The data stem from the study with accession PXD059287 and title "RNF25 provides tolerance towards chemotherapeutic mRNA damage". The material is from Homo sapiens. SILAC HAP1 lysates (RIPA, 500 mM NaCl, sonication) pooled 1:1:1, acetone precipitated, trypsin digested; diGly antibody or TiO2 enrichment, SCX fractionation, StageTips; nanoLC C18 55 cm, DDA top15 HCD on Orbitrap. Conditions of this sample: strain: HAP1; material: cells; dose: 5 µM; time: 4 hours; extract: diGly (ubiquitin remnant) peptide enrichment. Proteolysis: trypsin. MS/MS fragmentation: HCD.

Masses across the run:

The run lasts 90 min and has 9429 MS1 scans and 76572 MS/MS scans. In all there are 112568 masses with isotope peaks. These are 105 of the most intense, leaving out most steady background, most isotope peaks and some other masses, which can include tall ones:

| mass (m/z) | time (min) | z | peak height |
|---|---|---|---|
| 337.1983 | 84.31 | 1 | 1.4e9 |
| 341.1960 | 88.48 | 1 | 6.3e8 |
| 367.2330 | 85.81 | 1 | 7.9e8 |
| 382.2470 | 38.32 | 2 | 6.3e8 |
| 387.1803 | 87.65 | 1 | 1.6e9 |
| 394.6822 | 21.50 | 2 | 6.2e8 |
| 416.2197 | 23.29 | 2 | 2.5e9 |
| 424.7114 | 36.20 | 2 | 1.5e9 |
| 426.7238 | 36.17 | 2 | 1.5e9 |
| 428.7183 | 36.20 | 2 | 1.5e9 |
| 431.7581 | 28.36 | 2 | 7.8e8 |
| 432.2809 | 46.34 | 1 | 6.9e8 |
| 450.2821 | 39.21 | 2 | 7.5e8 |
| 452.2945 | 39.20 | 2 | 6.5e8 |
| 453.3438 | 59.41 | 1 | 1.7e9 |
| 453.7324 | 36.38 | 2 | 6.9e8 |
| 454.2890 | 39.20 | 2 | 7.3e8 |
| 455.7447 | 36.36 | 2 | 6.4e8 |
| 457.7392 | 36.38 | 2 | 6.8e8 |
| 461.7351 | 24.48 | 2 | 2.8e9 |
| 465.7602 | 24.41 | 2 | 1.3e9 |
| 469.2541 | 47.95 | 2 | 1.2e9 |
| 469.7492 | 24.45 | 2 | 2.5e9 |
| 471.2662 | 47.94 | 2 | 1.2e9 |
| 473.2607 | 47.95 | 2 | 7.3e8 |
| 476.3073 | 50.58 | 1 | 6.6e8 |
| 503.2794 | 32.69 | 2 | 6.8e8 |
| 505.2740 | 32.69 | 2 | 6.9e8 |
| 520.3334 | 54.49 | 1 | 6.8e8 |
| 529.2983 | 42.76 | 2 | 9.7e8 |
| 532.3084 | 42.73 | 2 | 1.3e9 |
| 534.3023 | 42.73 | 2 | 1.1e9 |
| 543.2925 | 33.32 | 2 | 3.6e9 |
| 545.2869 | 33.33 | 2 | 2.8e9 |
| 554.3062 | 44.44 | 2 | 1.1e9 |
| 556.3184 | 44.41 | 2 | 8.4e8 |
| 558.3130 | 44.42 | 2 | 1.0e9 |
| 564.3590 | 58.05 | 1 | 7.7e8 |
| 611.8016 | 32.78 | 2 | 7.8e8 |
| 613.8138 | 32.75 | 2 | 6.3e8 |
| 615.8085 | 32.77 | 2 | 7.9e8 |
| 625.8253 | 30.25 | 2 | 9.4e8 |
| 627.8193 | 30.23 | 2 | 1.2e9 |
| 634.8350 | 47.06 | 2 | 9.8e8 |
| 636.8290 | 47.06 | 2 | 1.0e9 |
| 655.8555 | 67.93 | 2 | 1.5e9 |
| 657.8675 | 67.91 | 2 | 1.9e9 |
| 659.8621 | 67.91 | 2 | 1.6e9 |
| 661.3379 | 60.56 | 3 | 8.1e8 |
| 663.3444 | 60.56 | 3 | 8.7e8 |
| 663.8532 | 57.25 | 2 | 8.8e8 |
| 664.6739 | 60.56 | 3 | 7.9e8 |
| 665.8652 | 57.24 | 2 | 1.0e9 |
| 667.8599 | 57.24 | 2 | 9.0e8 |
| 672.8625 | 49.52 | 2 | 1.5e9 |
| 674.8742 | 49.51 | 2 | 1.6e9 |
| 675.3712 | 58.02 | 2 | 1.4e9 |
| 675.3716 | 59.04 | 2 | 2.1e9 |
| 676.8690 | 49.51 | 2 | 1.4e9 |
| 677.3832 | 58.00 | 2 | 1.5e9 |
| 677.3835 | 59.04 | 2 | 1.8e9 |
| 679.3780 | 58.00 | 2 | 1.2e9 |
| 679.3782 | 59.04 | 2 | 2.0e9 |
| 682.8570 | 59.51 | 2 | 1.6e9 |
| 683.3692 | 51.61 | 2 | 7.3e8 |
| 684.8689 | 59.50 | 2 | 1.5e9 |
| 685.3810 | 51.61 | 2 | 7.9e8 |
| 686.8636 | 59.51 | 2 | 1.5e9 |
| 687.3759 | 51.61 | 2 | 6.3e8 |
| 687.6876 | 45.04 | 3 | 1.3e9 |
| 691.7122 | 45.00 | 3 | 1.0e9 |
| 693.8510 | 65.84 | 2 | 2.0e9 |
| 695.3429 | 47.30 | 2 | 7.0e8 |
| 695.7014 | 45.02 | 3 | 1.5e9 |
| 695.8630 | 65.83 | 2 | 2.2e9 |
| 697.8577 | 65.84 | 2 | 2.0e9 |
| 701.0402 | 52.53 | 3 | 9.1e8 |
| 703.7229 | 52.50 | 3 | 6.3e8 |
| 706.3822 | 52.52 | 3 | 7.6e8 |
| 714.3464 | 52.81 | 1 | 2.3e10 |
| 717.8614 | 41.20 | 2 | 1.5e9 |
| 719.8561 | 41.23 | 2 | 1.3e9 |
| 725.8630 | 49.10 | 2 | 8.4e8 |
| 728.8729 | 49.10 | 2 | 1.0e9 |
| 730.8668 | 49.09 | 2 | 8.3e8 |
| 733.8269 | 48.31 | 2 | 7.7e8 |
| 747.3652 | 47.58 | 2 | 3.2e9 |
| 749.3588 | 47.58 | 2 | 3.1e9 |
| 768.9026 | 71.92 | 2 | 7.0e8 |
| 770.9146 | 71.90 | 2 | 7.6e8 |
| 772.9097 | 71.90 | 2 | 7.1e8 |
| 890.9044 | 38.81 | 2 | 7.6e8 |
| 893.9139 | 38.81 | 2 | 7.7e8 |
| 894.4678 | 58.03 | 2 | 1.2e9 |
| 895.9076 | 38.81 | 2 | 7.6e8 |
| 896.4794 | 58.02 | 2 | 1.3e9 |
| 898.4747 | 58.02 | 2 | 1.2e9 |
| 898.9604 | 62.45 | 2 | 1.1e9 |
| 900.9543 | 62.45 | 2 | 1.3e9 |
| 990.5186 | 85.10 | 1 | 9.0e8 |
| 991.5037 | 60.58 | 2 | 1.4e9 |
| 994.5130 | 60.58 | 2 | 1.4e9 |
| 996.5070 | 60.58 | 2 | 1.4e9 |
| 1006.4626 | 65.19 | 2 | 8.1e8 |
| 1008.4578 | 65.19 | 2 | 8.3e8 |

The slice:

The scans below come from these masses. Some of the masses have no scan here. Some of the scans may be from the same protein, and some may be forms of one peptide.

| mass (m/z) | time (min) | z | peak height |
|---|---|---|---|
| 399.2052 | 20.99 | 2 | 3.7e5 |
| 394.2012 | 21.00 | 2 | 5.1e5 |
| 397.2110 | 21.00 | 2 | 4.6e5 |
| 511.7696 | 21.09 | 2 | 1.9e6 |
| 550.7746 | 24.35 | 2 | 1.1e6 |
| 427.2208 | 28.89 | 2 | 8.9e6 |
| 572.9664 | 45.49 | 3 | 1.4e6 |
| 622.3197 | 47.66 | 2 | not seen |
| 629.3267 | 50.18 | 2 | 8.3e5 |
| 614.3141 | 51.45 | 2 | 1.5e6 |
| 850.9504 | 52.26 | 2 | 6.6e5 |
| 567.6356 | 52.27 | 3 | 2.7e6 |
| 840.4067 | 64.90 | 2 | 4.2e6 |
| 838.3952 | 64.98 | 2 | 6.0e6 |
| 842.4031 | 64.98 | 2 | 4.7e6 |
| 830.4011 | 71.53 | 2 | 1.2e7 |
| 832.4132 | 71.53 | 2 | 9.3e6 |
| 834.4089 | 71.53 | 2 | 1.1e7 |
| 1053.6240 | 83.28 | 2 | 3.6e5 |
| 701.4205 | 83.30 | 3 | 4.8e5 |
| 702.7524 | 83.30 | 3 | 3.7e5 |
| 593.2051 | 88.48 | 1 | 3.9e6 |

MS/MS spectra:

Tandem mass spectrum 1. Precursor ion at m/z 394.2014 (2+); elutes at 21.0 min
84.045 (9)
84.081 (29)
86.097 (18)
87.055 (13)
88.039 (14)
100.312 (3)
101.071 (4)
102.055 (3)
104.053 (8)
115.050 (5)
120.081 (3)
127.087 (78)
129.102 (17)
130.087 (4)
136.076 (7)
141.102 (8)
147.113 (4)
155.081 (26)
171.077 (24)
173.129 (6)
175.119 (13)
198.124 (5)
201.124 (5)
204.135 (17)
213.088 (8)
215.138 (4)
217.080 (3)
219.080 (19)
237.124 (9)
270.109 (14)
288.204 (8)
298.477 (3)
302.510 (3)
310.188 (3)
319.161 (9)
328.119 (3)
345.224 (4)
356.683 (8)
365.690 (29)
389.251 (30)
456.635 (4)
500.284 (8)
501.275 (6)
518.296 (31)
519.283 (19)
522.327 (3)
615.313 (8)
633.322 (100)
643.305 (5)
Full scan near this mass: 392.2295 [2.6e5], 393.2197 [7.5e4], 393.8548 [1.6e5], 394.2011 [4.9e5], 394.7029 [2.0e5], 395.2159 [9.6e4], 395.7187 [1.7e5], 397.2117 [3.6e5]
What it could be: {"GPDETLR": "90%"}
Assignments: {"imm. E-H2O": 84.045, "imm. L/I": 86.097, "imm. D": 88.039, "imm. E": 102.055, "a2": 127.087, "b2": 155.081, "y1": 175.119, "internal PD": 213.088, "internal TL": 215.138, "b3": 270.109, "y2": 288.204, "y6-H2O++": 356.683, "y6++": 365.690, "y3": 389.251, "y4-H2O": 500.284, "y4": 518.296, "y5-H2O": 615.313, "y5": 633.322}

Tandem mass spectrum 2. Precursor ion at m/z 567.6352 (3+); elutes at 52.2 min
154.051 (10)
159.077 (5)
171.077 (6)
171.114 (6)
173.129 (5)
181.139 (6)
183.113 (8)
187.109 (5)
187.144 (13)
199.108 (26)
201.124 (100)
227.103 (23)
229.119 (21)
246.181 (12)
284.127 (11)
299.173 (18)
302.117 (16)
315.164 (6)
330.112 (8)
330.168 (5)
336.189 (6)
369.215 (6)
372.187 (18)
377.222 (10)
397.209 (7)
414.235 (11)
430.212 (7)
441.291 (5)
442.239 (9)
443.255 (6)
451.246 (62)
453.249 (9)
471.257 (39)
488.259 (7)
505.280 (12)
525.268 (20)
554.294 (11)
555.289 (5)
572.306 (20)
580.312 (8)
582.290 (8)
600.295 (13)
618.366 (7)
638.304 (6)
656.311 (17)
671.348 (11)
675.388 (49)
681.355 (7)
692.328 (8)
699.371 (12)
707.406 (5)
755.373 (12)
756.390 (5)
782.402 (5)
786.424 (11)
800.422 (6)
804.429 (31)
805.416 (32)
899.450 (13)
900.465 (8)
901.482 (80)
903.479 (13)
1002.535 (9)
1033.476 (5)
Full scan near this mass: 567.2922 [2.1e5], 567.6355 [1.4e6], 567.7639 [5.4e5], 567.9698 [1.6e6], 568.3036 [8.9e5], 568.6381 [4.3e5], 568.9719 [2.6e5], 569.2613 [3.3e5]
What it could be: {"DLK[GG]EVTPEGLQMVK": "99%"}
Assignments: {"internal GL": 171.114, "internal TP": 199.108, "a2": 201.124, "internal PE": 227.103, "b2": 229.119, "y2": 246.181, "internal PEG": 284.127, "internal GLQ": 299.173, "internal EVT": 330.168, "internal K[GG]E": 372.187, "y3": 377.222, "internal PEGL": 397.209, "internal GLQM": 430.212, "y8-H2O++": 442.239, "y8++": 451.246, "b3-H2O": 453.249, "b3": 471.257, "y4-NH3": 488.259, "y4": 505.280, "internal PEGLQ": 525.268, "a4": 572.306, "b4-H2O": 582.290, "b4": 600.295, "y5": 618.366, "internal PEGLQM": 656.311, "y6": 675.388, "b5-H2O": 681.355, "b5": 699.371, "b6-H2O": 782.402, "y7-H2O": 786.424, "b6": 800.422, "y7": 804.429, "y8": 901.482, "y9": 1002.535}

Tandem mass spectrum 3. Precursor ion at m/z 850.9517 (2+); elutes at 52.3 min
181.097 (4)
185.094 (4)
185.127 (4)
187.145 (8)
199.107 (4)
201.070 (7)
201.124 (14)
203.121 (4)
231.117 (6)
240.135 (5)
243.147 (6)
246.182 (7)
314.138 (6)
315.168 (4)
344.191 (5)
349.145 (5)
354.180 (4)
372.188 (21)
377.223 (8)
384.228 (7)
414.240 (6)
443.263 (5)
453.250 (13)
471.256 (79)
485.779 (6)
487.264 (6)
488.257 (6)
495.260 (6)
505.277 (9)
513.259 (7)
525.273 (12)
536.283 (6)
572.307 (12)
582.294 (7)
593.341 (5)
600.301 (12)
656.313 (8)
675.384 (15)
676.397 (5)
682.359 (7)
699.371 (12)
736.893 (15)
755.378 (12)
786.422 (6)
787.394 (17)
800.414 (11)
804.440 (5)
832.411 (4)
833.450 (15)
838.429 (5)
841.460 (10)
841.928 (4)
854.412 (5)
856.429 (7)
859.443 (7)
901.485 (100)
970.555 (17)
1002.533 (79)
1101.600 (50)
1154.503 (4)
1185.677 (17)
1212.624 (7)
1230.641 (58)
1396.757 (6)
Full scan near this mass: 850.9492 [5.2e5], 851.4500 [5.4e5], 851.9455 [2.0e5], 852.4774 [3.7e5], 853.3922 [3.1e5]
Same neutral mass as scan 2, in a different charge state and at about the same time. Recurring here: scan 2's b6, y2, y3, y4, y6, y7, y8 and y9.
What it could be: {"DLK[GG]EVTPEGLQMVK": "99%"}
Assignments: {"internal TP-H2O": 181.097, "internal TP": 199.107, "a2": 201.124, "internal MV-CO": 203.121, "internal MV": 231.117, "y2": 246.182, "internal K[GG]E-CO": 344.191, "internal K[GG]E-H2O": 354.180, "internal K[GG]E": 372.188, "y3": 377.223, "a3": 443.263, "b3-H2O": 453.250, "b3": 471.256, "y4-NH3": 488.257, "y4": 505.277, "a4": 572.307, "b4-H2O": 582.294, "b4": 600.301, "internal PEGLQM": 656.313, "y6": 675.384, "b5": 699.371, "y12++": 736.893, "y7-H2O": 786.422, "y7-NH3": 787.394, "b6": 800.414, "y7": 804.440, "y8": 901.485, "y9": 1002.533, "y10": 1101.600, "y11-H2O": 1212.624, "y11": 1230.641}

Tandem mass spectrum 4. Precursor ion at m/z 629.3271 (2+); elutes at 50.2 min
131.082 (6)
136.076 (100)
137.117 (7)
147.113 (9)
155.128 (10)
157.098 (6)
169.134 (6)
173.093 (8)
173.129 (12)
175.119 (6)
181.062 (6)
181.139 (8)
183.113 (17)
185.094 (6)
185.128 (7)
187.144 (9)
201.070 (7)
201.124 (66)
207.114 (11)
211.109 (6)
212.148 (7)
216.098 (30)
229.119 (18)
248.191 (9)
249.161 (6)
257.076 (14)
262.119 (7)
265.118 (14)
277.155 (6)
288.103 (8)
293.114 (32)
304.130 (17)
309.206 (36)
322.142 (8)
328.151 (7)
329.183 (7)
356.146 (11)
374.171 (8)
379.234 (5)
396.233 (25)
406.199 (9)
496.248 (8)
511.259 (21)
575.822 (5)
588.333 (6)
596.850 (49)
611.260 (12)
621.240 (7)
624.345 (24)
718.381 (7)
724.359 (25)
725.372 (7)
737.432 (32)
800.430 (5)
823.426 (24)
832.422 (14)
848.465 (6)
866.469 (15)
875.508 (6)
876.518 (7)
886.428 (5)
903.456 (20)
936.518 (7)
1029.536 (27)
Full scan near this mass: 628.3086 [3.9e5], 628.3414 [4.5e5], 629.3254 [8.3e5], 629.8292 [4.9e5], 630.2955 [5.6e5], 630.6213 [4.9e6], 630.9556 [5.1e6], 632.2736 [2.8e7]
What it could be: {"EVYELLDSPGK[Label:13C(6)15N(2)]": "99%"}
Assignments: {"imm. Y": 136.076, "y1-H2O": 137.117, "y1": 155.128, "internal SP-CO": 157.098, "internal SP": 185.094, "a2": 201.124, "b2-H2O": 211.109, "y2": 212.148, "b2": 229.119, "internal YE-CO": 265.118, "internal YE": 293.114, "y3": 309.206, "b3-H2O": 374.171, "y4": 396.233, "internal YEL": 406.199, "y5": 511.259, "y6": 624.345, "y7": 737.432, "y8-H2O": 848.465, "y8": 866.469, "y9": 1029.536}

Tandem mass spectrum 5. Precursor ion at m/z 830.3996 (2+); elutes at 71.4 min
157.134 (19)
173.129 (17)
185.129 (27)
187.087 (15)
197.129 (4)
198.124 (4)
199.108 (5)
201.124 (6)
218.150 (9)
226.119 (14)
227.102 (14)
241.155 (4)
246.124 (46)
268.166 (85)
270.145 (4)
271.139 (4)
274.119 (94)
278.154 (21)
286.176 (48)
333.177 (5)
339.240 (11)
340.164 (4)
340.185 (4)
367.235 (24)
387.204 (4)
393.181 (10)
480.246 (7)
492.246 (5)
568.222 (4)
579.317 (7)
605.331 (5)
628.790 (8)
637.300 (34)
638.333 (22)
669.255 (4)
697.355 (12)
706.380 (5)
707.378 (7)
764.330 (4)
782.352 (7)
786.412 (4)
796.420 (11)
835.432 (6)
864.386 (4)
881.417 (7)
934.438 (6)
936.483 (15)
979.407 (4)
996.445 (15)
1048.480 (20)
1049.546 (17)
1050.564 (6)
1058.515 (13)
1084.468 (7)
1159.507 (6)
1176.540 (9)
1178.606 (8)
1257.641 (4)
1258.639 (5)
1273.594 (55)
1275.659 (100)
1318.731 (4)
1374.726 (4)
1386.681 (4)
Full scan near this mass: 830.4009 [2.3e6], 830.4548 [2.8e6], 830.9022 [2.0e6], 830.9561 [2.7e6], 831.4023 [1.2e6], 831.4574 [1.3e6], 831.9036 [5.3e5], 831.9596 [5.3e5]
What it could be: {"SWLPQNC[+125.0477]TLVDMK": "90%"}
Assignments: {"a2": 246.124, "b2": 274.119, "y2": 278.154, "internal PQN": 340.164, "b3": 387.204, "y3": 393.181, "y4": 492.246, "internal PQNC[+125.0477]": 568.222, "y5": 605.331, "y10-NH3++": 628.790, "y10++": 637.300, "y6": 706.380, "internal PQNC[+125.0477]TL": 782.352, "y7": 934.438, "y8": 1048.480, "y9-NH3": 1159.507, "y9": 1176.540, "y10": 1273.594, "y11": 1386.681}
Likely also present: ALTVPELTQQVFDAK (2+, m/z 830.45): b2 185.129, y2 218.150, b3 286.176, y3 333.177, y4 480.246, y5 579.317, y6 707.378, y7 835.432, y8 936.483, y10 1178.606, y11 1275.659, y12 1374.726

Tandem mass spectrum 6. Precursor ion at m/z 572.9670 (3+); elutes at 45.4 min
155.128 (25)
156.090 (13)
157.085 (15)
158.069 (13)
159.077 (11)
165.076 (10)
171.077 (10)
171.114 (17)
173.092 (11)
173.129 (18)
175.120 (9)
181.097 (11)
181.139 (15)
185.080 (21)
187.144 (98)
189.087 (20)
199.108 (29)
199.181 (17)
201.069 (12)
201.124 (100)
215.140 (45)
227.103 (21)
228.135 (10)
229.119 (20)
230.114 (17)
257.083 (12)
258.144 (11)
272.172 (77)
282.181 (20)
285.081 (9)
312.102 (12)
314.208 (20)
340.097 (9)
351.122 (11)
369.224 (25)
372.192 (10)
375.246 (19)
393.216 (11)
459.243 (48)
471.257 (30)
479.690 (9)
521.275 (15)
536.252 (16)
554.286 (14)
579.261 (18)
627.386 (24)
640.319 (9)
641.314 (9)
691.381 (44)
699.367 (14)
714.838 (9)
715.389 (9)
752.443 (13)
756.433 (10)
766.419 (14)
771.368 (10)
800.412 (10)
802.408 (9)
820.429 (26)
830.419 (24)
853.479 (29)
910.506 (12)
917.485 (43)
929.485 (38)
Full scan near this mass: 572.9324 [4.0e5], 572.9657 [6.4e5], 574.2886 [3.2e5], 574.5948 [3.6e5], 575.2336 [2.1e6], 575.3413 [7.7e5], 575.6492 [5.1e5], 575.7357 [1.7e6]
Relative to scan 3, this peptide measures about 15.99 Da heavier. The peaks in common include that scan's b3, b5 and b6. Moved by the same mass: scan 3's y3 to 393.216, y4 to 521.275, y6 to 691.381, y7 to 820.429, y8 to 917.485.
What it could be: {"DLK[GG]EVTPEGLQM[Oxidation]VK": "99%"}
Assignments: {"a2": 201.124, "b2": 229.119, "y3": 393.216, "y8++": 459.243, "b3": 471.257, "y4": 521.275, "y6-CH4SO": 627.386, "y6": 691.381, "b5": 699.367, "b6": 800.412, "y7-H2O": 802.408, "y7": 820.429, "y8-CH4SO": 853.479, "y8": 917.485}

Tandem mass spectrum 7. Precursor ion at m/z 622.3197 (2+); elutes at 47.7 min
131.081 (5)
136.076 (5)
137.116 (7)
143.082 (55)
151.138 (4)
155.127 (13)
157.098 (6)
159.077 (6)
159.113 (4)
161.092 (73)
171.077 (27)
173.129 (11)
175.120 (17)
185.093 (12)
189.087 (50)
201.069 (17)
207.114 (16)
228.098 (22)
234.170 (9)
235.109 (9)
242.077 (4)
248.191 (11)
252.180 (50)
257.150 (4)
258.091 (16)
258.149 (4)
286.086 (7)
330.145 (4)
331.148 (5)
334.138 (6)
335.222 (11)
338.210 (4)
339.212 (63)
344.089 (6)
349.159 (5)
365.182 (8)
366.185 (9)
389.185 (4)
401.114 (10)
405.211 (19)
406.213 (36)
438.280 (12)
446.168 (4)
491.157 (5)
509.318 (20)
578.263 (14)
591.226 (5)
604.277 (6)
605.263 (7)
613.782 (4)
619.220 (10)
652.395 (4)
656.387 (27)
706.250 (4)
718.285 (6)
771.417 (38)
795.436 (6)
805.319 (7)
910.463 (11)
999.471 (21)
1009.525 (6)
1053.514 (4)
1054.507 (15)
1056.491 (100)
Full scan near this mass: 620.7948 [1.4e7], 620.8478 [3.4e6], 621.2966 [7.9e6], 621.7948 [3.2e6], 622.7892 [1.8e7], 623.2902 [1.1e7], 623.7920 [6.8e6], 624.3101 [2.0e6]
What it could be: unassigned

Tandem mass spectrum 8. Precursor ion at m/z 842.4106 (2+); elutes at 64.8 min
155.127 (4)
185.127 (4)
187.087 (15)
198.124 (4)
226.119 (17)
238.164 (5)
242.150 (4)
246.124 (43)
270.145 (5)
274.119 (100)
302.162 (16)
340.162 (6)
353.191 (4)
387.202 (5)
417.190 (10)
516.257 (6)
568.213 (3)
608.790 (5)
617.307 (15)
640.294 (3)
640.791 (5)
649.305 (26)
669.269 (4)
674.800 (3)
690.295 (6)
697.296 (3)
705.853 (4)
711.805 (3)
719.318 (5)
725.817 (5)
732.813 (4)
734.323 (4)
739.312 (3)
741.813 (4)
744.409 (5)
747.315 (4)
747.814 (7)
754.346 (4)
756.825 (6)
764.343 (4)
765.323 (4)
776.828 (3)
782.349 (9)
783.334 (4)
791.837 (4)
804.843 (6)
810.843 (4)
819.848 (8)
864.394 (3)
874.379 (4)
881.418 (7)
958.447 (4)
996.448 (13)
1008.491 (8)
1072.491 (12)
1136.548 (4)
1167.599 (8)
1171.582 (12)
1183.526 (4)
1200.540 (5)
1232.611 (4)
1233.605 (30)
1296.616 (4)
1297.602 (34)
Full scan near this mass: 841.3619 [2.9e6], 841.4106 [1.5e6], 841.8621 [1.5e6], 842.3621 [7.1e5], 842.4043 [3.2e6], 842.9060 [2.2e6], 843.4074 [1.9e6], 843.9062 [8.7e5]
Against scan 5, this peptide measures about 24.02 Da heavier. Shared peaks include scan 5's b2 and b3. Moved by the same mass: scan 5's y4 to 516.257, y7 to 958.447, y8 to 1072.491, y9 to 1200.540, y10 to 1297.602.
What it could be: {"SWLPQNC[+125.0477]TLVDM[+15.9949]K[+8.0142]": "90%"}
Assignments: {"y1": 155.127, "internal PQ-CO": 198.124, "internal PQ": 226.119, "y2-CH4SO": 238.164, "a2": 246.124, "b2": 274.119, "y2": 302.162, "internal PQN": 340.162, "y3-CH4SO": 353.191, "b3": 387.202, "y3": 417.190, "y4": 516.257, "y10-CH4SO++": 617.307, "y10-H2O++": 640.294, "y10-NH3++": 640.791, "y10++": 649.305, "internal PQNC[+125.0477]T": 669.269, "y11++": 705.853, "internal PQNC[+125.0477]TL": 782.349, "y7": 958.447, "y8-CH4SO": 1008.491, "y8": 1072.491, "y9-CH4SO": 1136.548, "y9-NH3": 1183.526, "y9": 1200.540, "y10-CH4SO": 1233.605, "y10": 1297.602}

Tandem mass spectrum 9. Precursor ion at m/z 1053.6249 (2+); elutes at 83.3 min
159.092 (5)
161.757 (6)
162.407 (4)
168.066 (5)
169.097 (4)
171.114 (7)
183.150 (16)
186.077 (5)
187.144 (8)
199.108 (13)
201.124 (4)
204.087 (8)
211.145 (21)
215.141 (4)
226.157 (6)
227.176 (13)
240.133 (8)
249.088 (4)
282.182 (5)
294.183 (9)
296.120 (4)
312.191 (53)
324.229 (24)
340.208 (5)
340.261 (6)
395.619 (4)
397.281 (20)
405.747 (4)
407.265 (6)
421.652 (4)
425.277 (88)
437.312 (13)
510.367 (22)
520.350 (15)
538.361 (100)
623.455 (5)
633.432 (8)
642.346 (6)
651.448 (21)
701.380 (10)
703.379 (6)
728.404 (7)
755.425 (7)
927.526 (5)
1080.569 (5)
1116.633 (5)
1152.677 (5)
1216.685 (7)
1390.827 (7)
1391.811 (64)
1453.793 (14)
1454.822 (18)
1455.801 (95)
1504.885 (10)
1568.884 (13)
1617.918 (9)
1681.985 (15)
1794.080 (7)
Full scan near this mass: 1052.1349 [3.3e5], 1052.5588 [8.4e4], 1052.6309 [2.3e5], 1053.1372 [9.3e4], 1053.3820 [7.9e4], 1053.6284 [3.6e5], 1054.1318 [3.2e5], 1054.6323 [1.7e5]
What it could be: {"TPIIIIPAATTSLITM[Oxidation]LNAK[Label:13C(6)15N(2)]": "90%"}
Assignments: {"internal PA": 169.097, "a2": 171.114, "internal PI-CO": 183.150, "internal IT-CO": 187.144, "b2": 199.108, "internal SL": 201.124, "internal PI": 211.145, "internal IT": 215.141, "internal II": 227.176, "internal PAA": 240.133, "internal IPA": 282.182, "b3-H2O": 294.183, "b3": 312.191, "internal PII": 324.229, "y3": 340.208, "internal III": 340.261, "a4": 397.281, "b4-H2O": 407.265, "b4": 425.277, "internal PIII": 437.312, "a5": 510.367, "b5-H2O": 520.350, "b5": 538.361, "a6": 623.455, "b6-H2O": 633.432, "b6": 651.448, "y6": 701.380, "y14++": 728.404, "y11-CH4SO": 1152.677, "y11": 1216.685, "y14-CH4SO": 1391.811, "y14": 1455.801, "y15-CH4SO": 1504.885, "y15": 1568.884, "y16": 1681.985}

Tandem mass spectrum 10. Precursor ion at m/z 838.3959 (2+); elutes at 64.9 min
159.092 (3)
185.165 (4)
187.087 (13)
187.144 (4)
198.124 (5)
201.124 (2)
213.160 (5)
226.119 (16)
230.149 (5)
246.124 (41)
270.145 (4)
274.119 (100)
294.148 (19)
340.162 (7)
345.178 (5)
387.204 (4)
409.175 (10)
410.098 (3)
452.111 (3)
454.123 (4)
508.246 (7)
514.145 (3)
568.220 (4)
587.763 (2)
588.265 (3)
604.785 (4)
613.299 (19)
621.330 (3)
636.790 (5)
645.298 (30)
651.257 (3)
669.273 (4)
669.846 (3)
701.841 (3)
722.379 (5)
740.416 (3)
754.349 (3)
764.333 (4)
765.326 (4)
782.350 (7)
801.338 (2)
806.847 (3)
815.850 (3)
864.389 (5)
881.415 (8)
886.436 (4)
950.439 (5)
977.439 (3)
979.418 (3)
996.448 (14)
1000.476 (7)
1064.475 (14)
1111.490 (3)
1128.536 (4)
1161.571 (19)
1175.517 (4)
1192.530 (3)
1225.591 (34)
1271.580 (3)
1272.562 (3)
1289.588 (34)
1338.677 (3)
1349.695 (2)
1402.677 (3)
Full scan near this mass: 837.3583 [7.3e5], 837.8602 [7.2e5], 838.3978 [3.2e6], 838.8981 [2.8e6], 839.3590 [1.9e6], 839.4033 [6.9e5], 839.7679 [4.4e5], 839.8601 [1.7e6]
Relative to scan 8, this peptide measures about 8.03 Da lighter. Shared peaks include scan 8's b2 and b3. Shifted by that mass, divided by the ion's charge: that scan's y7 to 950.439, y8 to 1064.475, y9 to 1192.530, y10 to 1289.588, y10++ to 645.298.
What it could be: {"SWLPQNC[+125.0477]TLVDM[+15.9949]K": "90%"}
Assignments: {"imm. W": 159.092, "internal LV-CO": 185.165, "internal PQ-CO": 198.124, "internal LV": 213.160, "internal PQ": 226.119, "y2-CH4SO": 230.149, "a2": 246.124, "b2": 274.119, "y2": 294.148, "internal PQN": 340.162, "y3-CH4SO": 345.178, "b3": 387.204, "y3": 409.175, "y4": 508.246, "internal PQNC[+125.0477]": 568.220, "y9-H2O++": 587.763, "y9-NH3++": 588.265, "y10-CH4SO++": 613.299, "y5": 621.330, "y10-NH3++": 636.790, "y10++": 645.298, "y11-CH4SO++": 669.846, "y11++": 701.841, "y6": 722.379, "internal PQNC[+125.0477]TL": 782.350, "y7-CH4SO": 886.436, "y7": 950.439, "y8-CH4SO": 1000.476, "y8": 1064.475, "y9-CH4SO": 1128.536, "y9-NH3": 1175.517, "y9": 1192.530, "y10-CH4SO": 1225.591, "y10-H2O": 1271.580, "y10-NH3": 1272.562, "y10": 1289.588, "y11-CH4SO": 1338.677, "y11": 1402.677}

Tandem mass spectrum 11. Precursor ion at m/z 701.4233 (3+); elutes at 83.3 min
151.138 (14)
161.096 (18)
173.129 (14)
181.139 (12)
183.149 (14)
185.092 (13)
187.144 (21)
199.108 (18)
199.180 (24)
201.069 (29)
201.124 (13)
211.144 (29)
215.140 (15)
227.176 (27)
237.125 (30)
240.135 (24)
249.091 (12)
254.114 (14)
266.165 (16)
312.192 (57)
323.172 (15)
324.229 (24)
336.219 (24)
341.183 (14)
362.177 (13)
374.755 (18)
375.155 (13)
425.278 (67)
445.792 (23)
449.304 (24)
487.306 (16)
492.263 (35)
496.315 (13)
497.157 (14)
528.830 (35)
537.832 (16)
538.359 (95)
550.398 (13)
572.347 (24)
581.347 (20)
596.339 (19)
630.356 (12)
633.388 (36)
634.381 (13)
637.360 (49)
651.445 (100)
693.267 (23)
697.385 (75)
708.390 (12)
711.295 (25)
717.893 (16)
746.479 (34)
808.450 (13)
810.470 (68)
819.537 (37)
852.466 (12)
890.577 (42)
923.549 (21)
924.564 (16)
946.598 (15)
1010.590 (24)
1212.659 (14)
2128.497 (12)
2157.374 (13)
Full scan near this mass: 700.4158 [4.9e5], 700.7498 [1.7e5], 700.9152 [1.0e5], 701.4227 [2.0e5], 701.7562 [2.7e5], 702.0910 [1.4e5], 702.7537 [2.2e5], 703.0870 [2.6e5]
Compared with scan 9, this peptide measures about 3.99 Da lighter. Recurring here: that scan's b2, b3, b4, b5 and b6. Moved by the same mass: scan 9's y3 to 336.219, y6 to 697.385.
What it could be: {"TPIIIIPAATTSLITM[Oxidation]LNAK[Label:2H(4)]": "98%"}
Assignments: {"y1": 151.138, "internal SL-CO": 173.129, "internal PI-CO": 183.149, "internal IT-CO": 187.144, "b2": 199.108, "internal II-CO": 199.180, "internal SL": 201.124, "internal PI": 211.144, "internal IT": 215.140, "internal II": 227.176, "internal PAA": 240.135, "internal TM[Oxidation]": 249.091, "b3": 312.192, "internal PII": 324.229, "y3": 336.219, "internal PAAT": 341.183, "internal ITM[Oxidation]": 362.177, "b4": 425.278, "y4": 449.304, "b5": 538.359, "internal PIIII": 550.398, "y5": 596.339, "y6-CH4SO": 633.388, "b6": 651.445, "y6": 697.385, "y14-NH3++": 717.893, "y7": 810.470, "b8": 819.537, "b9": 890.577, "y8": 923.549, "y9": 1010.590}

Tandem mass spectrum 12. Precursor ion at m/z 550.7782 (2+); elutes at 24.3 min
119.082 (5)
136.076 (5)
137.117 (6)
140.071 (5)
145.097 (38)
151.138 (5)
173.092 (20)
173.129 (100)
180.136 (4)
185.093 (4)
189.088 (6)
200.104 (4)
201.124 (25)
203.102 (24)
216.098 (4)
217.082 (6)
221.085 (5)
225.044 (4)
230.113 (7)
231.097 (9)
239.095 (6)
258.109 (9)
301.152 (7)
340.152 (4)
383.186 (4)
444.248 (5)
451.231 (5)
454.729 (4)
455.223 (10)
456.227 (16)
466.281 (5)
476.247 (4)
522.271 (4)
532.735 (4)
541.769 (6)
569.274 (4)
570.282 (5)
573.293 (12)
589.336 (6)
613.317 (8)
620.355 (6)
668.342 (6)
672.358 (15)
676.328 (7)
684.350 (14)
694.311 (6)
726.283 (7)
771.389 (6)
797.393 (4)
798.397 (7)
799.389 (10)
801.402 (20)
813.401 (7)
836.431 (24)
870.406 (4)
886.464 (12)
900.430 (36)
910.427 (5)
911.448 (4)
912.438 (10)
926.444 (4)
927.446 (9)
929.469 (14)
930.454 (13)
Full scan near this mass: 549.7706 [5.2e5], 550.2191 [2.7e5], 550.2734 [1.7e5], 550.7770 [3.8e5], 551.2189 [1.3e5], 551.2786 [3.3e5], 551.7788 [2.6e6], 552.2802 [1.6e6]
What it could be: {"SLSEAM[Oxidation]SVEK[Label:2H(4)]": "99%"}
Assignments: {"y1": 151.138, "a2": 173.129, "b2": 201.124, "y4": 466.281, "parent-H2O++": 541.769, "y5": 613.317, "y6-CH4SO": 620.355, "y6": 684.350, "y7": 813.401, "y8-CH4SO": 836.431, "y8": 900.430}

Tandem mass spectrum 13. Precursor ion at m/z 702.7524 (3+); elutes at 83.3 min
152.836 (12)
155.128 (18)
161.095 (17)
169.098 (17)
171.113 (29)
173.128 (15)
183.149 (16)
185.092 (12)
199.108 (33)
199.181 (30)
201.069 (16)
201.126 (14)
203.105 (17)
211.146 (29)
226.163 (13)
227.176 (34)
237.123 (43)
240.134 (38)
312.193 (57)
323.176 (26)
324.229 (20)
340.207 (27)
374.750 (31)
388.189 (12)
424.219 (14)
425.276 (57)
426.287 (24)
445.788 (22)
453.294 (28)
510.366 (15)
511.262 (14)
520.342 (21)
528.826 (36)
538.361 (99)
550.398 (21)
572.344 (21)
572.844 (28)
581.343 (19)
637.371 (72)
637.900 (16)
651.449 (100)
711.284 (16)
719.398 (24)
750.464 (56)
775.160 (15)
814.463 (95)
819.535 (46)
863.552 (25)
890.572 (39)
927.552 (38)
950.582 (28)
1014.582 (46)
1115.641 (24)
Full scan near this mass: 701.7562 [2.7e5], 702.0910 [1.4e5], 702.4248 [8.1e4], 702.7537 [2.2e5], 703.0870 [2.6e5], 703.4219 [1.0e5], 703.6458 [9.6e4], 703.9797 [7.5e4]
The same neutral mass as scan 9, at another charge and at about the same time. The peaks in common include scan 9's b2, b3, b4, b5, b6 and y3.
What it could be: {"TPIIIIPAATTSLITM[Oxidation]LNAK[Label:13C(6)15N(2)]": "99%"}
Assignments: {"y1": 155.128, "internal PA": 169.098, "a2": 171.113, "internal SL-CO": 173.128, "internal PI-CO": 183.149, "internal TT-H2O": 185.092, "b2": 199.108, "internal II-CO": 199.181, "internal SL": 201.126, "internal TT": 203.105, "internal PI": 211.146, "y2": 226.163, "internal II": 227.176, "internal PAA": 240.134, "b3": 312.193, "y3-NH3": 323.176, "internal PII": 324.229, "y3": 340.207, "b4": 425.276, "y4": 453.294, "a5": 510.366, "b5-H2O": 520.342, "b5": 538.361, "internal PIIII": 550.398, "b6": 651.449, "y14-H2O++": 719.398, "y7-CH4SO": 750.464, "y7": 814.463, "b8": 819.535, "y8-CH4SO": 863.552, "b9": 890.572, "y8": 927.552, "y9-CH4SO": 950.582, "y9": 1014.582, "y10": 1115.641}

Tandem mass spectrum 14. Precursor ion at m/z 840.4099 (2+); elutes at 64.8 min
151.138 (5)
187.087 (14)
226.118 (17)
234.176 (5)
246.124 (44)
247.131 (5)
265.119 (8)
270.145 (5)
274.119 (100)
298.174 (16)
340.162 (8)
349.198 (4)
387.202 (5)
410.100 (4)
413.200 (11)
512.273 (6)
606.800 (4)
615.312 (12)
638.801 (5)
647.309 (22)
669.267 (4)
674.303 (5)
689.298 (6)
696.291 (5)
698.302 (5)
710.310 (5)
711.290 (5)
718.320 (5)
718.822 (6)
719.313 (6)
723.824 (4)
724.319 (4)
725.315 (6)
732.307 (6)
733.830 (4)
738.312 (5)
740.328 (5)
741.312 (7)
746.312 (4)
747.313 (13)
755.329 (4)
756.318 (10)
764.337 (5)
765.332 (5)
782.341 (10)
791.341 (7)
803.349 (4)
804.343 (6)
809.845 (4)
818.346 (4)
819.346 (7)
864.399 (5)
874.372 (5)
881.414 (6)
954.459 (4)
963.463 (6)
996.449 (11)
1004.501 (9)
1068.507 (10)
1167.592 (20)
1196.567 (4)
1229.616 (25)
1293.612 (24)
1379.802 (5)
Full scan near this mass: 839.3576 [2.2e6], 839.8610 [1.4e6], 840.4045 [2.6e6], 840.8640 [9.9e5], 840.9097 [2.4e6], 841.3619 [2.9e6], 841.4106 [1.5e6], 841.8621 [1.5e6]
Against scan 10, this peptide measures about 4.03 Da heavier. The peaks in common include that scan's b2 and b3. Moved by the same mass: scan 10's y2 to 298.174, y3 to 413.200, y4 to 512.273, y7 to 954.459, y8 to 1068.507.
What it could be: {"SWLPQNC[+125.0477]TLVDM[+15.9949]K[+4.0251]": "90%"}
Assignments: {"y1": 151.138, "internal PQ": 226.118, "y2-CH4SO": 234.176, "a2": 246.124, "b2": 274.119, "y2": 298.174, "internal PQN": 340.162, "b3": 387.202, "y3": 413.200, "y4": 512.273, "y10-CH4SO++": 615.312, "y10-NH3++": 638.801, "y10++": 647.309, "internal PQNC[+125.0477]T": 669.267, "y7": 954.459, "y8-CH4SO": 1004.501, "y8": 1068.507, "y9": 1196.567, "y10-CH4SO": 1229.616, "y10": 1293.612}

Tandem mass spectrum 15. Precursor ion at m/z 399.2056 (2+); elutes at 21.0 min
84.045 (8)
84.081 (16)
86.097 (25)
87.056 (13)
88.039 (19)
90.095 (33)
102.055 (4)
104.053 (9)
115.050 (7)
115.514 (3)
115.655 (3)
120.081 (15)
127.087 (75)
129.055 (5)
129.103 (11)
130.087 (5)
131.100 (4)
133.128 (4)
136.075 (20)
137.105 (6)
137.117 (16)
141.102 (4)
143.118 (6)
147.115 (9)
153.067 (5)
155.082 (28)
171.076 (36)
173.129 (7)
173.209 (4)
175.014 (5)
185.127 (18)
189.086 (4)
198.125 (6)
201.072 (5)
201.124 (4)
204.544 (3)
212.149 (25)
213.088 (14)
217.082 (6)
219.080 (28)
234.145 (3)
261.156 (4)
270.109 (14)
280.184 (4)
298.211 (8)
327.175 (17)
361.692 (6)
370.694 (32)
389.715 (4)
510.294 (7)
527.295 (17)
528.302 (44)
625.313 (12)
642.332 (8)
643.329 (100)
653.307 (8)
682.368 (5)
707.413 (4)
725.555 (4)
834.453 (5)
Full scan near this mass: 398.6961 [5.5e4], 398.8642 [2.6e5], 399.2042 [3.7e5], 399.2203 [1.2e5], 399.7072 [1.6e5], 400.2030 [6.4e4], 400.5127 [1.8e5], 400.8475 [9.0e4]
Relative to scan 1, this peptide measures about 10.01 Da heavier. Shared peaks include that scan's b2 and b3. Shifted by that mass, divided by the ion's charge: that scan's y1 to 185.127, y2 to 298.211, y4 to 528.302, y5 to 643.329, y6++ to 370.694.
What it could be: {"GPDETLR[Label:13C(6)15N(4)]": "98%"}
Assignments: {"imm. E-H2O": 84.045, "imm. L/I": 86.097, "imm. D": 88.039, "imm. E": 102.055, "a2": 127.087, "b2": 155.082, "y1": 185.127, "internal PD": 213.088, "b3": 270.109, "y2": 298.211, "y6-H2O++": 361.692, "y6++": 370.694, "y4-H2O": 510.294, "y4": 528.302, "y5-H2O": 625.313, "y5": 643.329}

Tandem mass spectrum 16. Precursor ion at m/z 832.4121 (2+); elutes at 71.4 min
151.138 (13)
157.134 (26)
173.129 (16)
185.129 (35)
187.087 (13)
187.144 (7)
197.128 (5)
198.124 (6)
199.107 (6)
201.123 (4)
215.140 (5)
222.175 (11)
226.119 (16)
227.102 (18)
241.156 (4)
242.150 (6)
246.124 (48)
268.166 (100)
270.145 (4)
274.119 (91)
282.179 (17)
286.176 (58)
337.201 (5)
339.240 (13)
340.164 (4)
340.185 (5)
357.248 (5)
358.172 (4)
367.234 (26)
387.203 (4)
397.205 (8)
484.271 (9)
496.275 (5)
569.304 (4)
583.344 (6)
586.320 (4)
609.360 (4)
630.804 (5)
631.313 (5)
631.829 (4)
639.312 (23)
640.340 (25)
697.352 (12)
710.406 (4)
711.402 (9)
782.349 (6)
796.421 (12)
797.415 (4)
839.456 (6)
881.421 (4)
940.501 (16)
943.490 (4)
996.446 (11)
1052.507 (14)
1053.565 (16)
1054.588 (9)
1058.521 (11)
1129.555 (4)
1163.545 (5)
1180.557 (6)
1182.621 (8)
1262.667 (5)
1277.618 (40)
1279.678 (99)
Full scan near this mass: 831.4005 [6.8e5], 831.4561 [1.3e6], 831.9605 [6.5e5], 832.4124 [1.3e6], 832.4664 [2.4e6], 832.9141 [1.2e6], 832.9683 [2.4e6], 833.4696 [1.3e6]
Compared with scan 5, the neutral mass is about 4.03 Da heavier. Shared peaks include scan 5's b2 and b3. Shifted by that mass: scan 5's y2 to 282.179, y3 to 397.205, y4 to 496.275, y5 to 609.360, y6 to 710.406.
What it could be: {"SWLPQNC[+125.0477]TLVDMK[+4.0251]": "90%"}
Assignments: {"y1": 151.138, "a2": 246.124, "b2": 274.119, "y2": 282.179, "internal PQN": 340.164, "b3": 387.203, "y3": 397.205, "y4": 496.275, "y5": 609.360, "y10-NH3++": 630.804, "y10++": 639.312, "y6": 710.406, "internal PQNC[+125.0477]TL": 782.349, "y8": 1052.507, "y9-NH3": 1163.545, "y9": 1180.557, "y10": 1277.618}

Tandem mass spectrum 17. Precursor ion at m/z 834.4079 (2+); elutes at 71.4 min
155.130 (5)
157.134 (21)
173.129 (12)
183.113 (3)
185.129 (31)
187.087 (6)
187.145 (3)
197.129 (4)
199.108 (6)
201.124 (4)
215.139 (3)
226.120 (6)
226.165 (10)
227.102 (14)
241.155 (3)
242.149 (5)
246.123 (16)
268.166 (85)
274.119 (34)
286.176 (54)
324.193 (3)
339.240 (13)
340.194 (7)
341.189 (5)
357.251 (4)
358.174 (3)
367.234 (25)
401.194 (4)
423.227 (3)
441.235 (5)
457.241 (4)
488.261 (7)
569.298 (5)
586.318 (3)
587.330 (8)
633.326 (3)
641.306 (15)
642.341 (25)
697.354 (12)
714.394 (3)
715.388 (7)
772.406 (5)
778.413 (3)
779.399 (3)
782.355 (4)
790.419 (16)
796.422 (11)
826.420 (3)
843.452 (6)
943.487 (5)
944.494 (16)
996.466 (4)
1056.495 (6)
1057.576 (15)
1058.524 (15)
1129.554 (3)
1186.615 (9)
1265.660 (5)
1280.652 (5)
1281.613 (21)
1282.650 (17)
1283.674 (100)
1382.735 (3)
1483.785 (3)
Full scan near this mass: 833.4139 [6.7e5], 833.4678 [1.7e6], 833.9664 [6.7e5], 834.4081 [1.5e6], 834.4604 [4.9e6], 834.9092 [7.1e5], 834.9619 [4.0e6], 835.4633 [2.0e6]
What it could be: {"SWLPQNC[+125.0477]TLVDMK[+8.0142]": "45%", "another sequence or form": "55%"}
Assignments: {"y1": 155.130, "a2": 246.123, "b2": 274.119, "y3": 401.194, "y10++": 641.306, "y6": 714.394, "y8": 1056.495, "y10": 1281.613}

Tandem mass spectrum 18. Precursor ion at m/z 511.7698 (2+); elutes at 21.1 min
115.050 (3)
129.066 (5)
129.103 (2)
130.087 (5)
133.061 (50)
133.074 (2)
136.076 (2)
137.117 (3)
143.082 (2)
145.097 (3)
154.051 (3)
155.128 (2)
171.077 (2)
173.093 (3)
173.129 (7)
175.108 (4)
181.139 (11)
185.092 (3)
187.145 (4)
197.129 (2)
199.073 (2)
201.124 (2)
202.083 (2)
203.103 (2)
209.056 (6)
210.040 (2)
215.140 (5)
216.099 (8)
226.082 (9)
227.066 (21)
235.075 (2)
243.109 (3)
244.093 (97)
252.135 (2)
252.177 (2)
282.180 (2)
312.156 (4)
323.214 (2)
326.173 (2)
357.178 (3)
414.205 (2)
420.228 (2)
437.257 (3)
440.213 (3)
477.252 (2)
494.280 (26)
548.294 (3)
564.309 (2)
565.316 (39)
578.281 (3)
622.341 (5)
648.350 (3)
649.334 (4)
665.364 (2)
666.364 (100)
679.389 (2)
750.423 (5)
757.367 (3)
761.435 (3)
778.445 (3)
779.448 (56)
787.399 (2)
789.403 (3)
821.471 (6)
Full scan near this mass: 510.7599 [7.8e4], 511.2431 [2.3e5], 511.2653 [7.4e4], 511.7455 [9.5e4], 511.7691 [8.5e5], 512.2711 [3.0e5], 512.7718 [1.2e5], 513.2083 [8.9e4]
What it could be: {"DQITAGNAAR[Label:13C(6)]": "99%"}
Assignments: {"internal AG": 129.066, "internal AA": 143.082, "internal TA-CO": 145.097, "internal TA": 173.093, "y1": 181.139, "internal IT-CO": 187.145, "internal IT-H2O": 197.129, "internal IT": 215.140, "a2": 216.099, "b2-H2O": 226.082, "b2-NH3": 227.066, "internal AGN": 243.109, "b2": 244.093, "y2": 252.177, "y3": 323.214, "b3": 357.178, "y4-NH3": 420.228, "y4": 437.257, "b4-H2O": 440.213, "y5-NH3": 477.252, "y5": 494.280, "y6-NH3": 548.294, "y6": 565.316, "y7-H2O": 648.350, "y7-NH3": 649.334, "y7": 666.364, "y8-H2O": 761.435, "y8": 779.448}

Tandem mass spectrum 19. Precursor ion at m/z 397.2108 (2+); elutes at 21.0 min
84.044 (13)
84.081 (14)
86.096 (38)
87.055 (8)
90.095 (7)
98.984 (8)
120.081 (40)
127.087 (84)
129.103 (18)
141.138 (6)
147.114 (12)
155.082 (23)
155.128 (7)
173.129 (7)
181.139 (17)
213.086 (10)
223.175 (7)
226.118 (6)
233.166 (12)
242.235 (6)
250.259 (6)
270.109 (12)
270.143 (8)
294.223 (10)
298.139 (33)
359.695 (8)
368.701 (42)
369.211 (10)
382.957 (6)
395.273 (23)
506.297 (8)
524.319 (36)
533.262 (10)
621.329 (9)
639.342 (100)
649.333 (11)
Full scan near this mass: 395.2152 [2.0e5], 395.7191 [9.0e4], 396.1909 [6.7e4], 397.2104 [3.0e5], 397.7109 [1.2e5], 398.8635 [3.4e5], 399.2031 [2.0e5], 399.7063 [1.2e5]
Relative to scan 1, the neutral mass is about 6.02 Da heavier. Recurring here: that scan's b2 and b3. Moved by the same mass: scan 1's y1 to 181.139, y2 to 294.223, y3 to 395.273, y4 to 524.319, y5 to 639.342.
What it could be: {"GPDETLR[Label:13C(6)]": "99%"}
Assignments: {"imm. E-H2O": 84.044, "imm. L/I": 86.096, "a2": 127.087, "b2": 155.082, "y1": 181.139, "internal PD": 213.086, "b3": 270.109, "y2": 294.223, "y6-H2O++": 359.695, "y6++": 368.701, "y3": 395.273, "y4-H2O": 506.297, "y4": 524.319, "y5-H2O": 621.329, "y5": 639.342}

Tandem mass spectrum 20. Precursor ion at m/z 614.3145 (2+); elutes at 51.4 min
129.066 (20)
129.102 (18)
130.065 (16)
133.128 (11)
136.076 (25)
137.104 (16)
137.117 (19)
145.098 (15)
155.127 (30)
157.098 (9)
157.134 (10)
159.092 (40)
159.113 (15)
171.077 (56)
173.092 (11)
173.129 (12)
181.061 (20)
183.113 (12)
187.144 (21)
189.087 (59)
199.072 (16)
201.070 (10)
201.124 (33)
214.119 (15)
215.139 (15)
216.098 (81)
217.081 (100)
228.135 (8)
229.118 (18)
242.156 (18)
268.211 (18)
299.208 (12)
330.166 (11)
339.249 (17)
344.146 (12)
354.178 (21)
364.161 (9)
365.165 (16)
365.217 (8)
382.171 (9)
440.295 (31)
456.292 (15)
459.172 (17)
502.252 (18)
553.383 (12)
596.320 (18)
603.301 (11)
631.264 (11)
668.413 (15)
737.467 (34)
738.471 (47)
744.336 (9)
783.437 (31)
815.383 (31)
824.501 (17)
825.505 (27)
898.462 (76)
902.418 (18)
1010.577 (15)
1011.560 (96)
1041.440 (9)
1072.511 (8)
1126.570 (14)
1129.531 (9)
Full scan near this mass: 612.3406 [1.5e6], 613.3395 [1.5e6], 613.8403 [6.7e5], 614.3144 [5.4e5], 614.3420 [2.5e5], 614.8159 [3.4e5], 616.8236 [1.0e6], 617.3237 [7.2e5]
What it could be: {"TDLDDDITALK[Label:13C(6)15N(2)]": "99%"}
Assignments: {"y1-H2O": 137.117, "y1": 155.127, "a2": 189.087, "b2-H2O": 199.072, "b2": 217.081, "y2": 268.211, "b3": 330.166, "y3": 339.249, "internal DLD": 344.146, "y4": 440.295, "internal DLDD": 459.172, "y5": 553.383, "y6": 668.413, "y7": 783.437, "y8": 898.462, "y9": 1011.560, "y10": 1126.570}

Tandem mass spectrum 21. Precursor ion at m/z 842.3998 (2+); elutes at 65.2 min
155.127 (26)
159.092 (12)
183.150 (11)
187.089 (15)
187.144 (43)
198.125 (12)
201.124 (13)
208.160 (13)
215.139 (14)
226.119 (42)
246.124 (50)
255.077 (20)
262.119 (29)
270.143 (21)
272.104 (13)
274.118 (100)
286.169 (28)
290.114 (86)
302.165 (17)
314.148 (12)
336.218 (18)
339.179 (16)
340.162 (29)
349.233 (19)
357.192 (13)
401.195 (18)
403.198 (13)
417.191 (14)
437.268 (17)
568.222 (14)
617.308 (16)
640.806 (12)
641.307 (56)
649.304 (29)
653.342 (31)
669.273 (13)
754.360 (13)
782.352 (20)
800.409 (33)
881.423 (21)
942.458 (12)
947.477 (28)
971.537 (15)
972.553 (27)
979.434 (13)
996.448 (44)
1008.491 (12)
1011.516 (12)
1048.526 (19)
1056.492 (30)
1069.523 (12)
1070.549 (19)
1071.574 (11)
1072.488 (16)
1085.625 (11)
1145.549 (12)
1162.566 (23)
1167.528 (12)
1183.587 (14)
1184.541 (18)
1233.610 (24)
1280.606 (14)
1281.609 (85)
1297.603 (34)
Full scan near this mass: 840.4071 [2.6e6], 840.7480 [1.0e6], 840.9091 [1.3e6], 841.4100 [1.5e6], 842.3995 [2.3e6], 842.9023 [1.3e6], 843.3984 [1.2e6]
What it could be: {"SW[+15.9949]LPQNC[+125.0477]TLVDMK[+8.0142]": "55%", "another sequence or form": "45%"}
Assignments: {"y1": 155.127, "imm. W": 159.092, "a2": 262.119, "b2-H2O": 272.104, "y2": 286.169, "b2": 290.114, "internal PQN": 340.162, "y3": 401.195, "b3": 403.198, "internal PQNC[+125.0477]": 568.222, "y10++": 641.307, "internal PQNC[+125.0477]TL": 782.352, "y7": 942.458, "y8": 1056.492, "b9": 1184.541, "y10": 1281.609}

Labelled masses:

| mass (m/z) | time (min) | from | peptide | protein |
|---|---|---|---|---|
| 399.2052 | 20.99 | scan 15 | GPDETLR[Label:13C(6)15N(4)] | PAICS |
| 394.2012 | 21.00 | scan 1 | GPDETLR | PAICS |
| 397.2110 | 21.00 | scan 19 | GPDETLR[Label:13C(6)] | PAICS |
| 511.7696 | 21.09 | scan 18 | DQITAGNAAR[Label:13C(6)] | PAICS |
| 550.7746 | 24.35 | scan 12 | SLSEAM[Oxidation]SVEK[Label:2H(4)] | CDC73 |
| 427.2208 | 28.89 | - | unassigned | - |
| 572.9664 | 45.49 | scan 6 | DLK[GG]EVTPEGLQM[Oxidation]VK | PAICS |
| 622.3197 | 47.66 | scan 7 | unassigned | - |
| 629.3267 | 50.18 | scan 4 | EVYELLDSPGK[Label:13C(6)15N(2)] | PAICS |
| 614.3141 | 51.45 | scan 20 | TDLDDDITALK[Label:13C(6)15N(2)] | CDC73 |
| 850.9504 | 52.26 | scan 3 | DLK[GG]EVTPEGLQMVK | PAICS |
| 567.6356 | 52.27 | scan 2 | DLK[GG]EVTPEGLQMVK | PAICS |
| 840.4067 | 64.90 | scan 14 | SWLPQNC[+125.0477]TLVDM[+15.9949]K[+4.0251] | PAICS |
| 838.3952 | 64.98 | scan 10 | SWLPQNC[+125.0477]TLVDM[+15.9949]K | PAICS |
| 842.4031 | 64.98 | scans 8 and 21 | SWLPQNC[+125.0477]TLVDM[+15.9949]K[+8.0142] | PAICS |
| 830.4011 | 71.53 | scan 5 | SWLPQNC[+125.0477]TLVDMK | PAICS |
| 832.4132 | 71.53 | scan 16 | SWLPQNC[+125.0477]TLVDMK[+4.0251] | PAICS |
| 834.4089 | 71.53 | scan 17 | SWLPQNC[+125.0477]TLVDMK[+8.0142] (only a guess) | PAICS, if the peptide is right |
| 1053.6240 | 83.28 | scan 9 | TPIIIIPAATTSLITM[Oxidation]LNAK[Label:13C(6)15N(2)] | CDC73 |
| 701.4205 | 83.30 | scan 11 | TPIIIIPAATTSLITM[Oxidation]LNAK[Label:2H(4)] | CDC73 |
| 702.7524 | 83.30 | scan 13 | TPIIIIPAATTSLITM[Oxidation]LNAK[Label:13C(6)15N(2)] | CDC73 |
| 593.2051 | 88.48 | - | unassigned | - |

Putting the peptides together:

- Scans 1, 2, 3, 4, 5, 6, 8, 10, 14, 15, 16, 18 and 19: 5 peptides of Bifunctional phosphoribosylaminoimidazole carboxylase/phosphoribosylaminoimidazole succinocarboxamide synthetase (PAICS, P22234). These scans cover residues 20-30, 37-46, 179-191, 233-246 and 305-311 of its 425 residues. Scans 17 and 21 may belong here too.
- Scans 9, 11, 12, 13 and 20: 3 peptides of Parafibromin (CDC73, Q6P1J9). These scans cover residues 172-181, 199-209 and 359-378 of its 531 residues.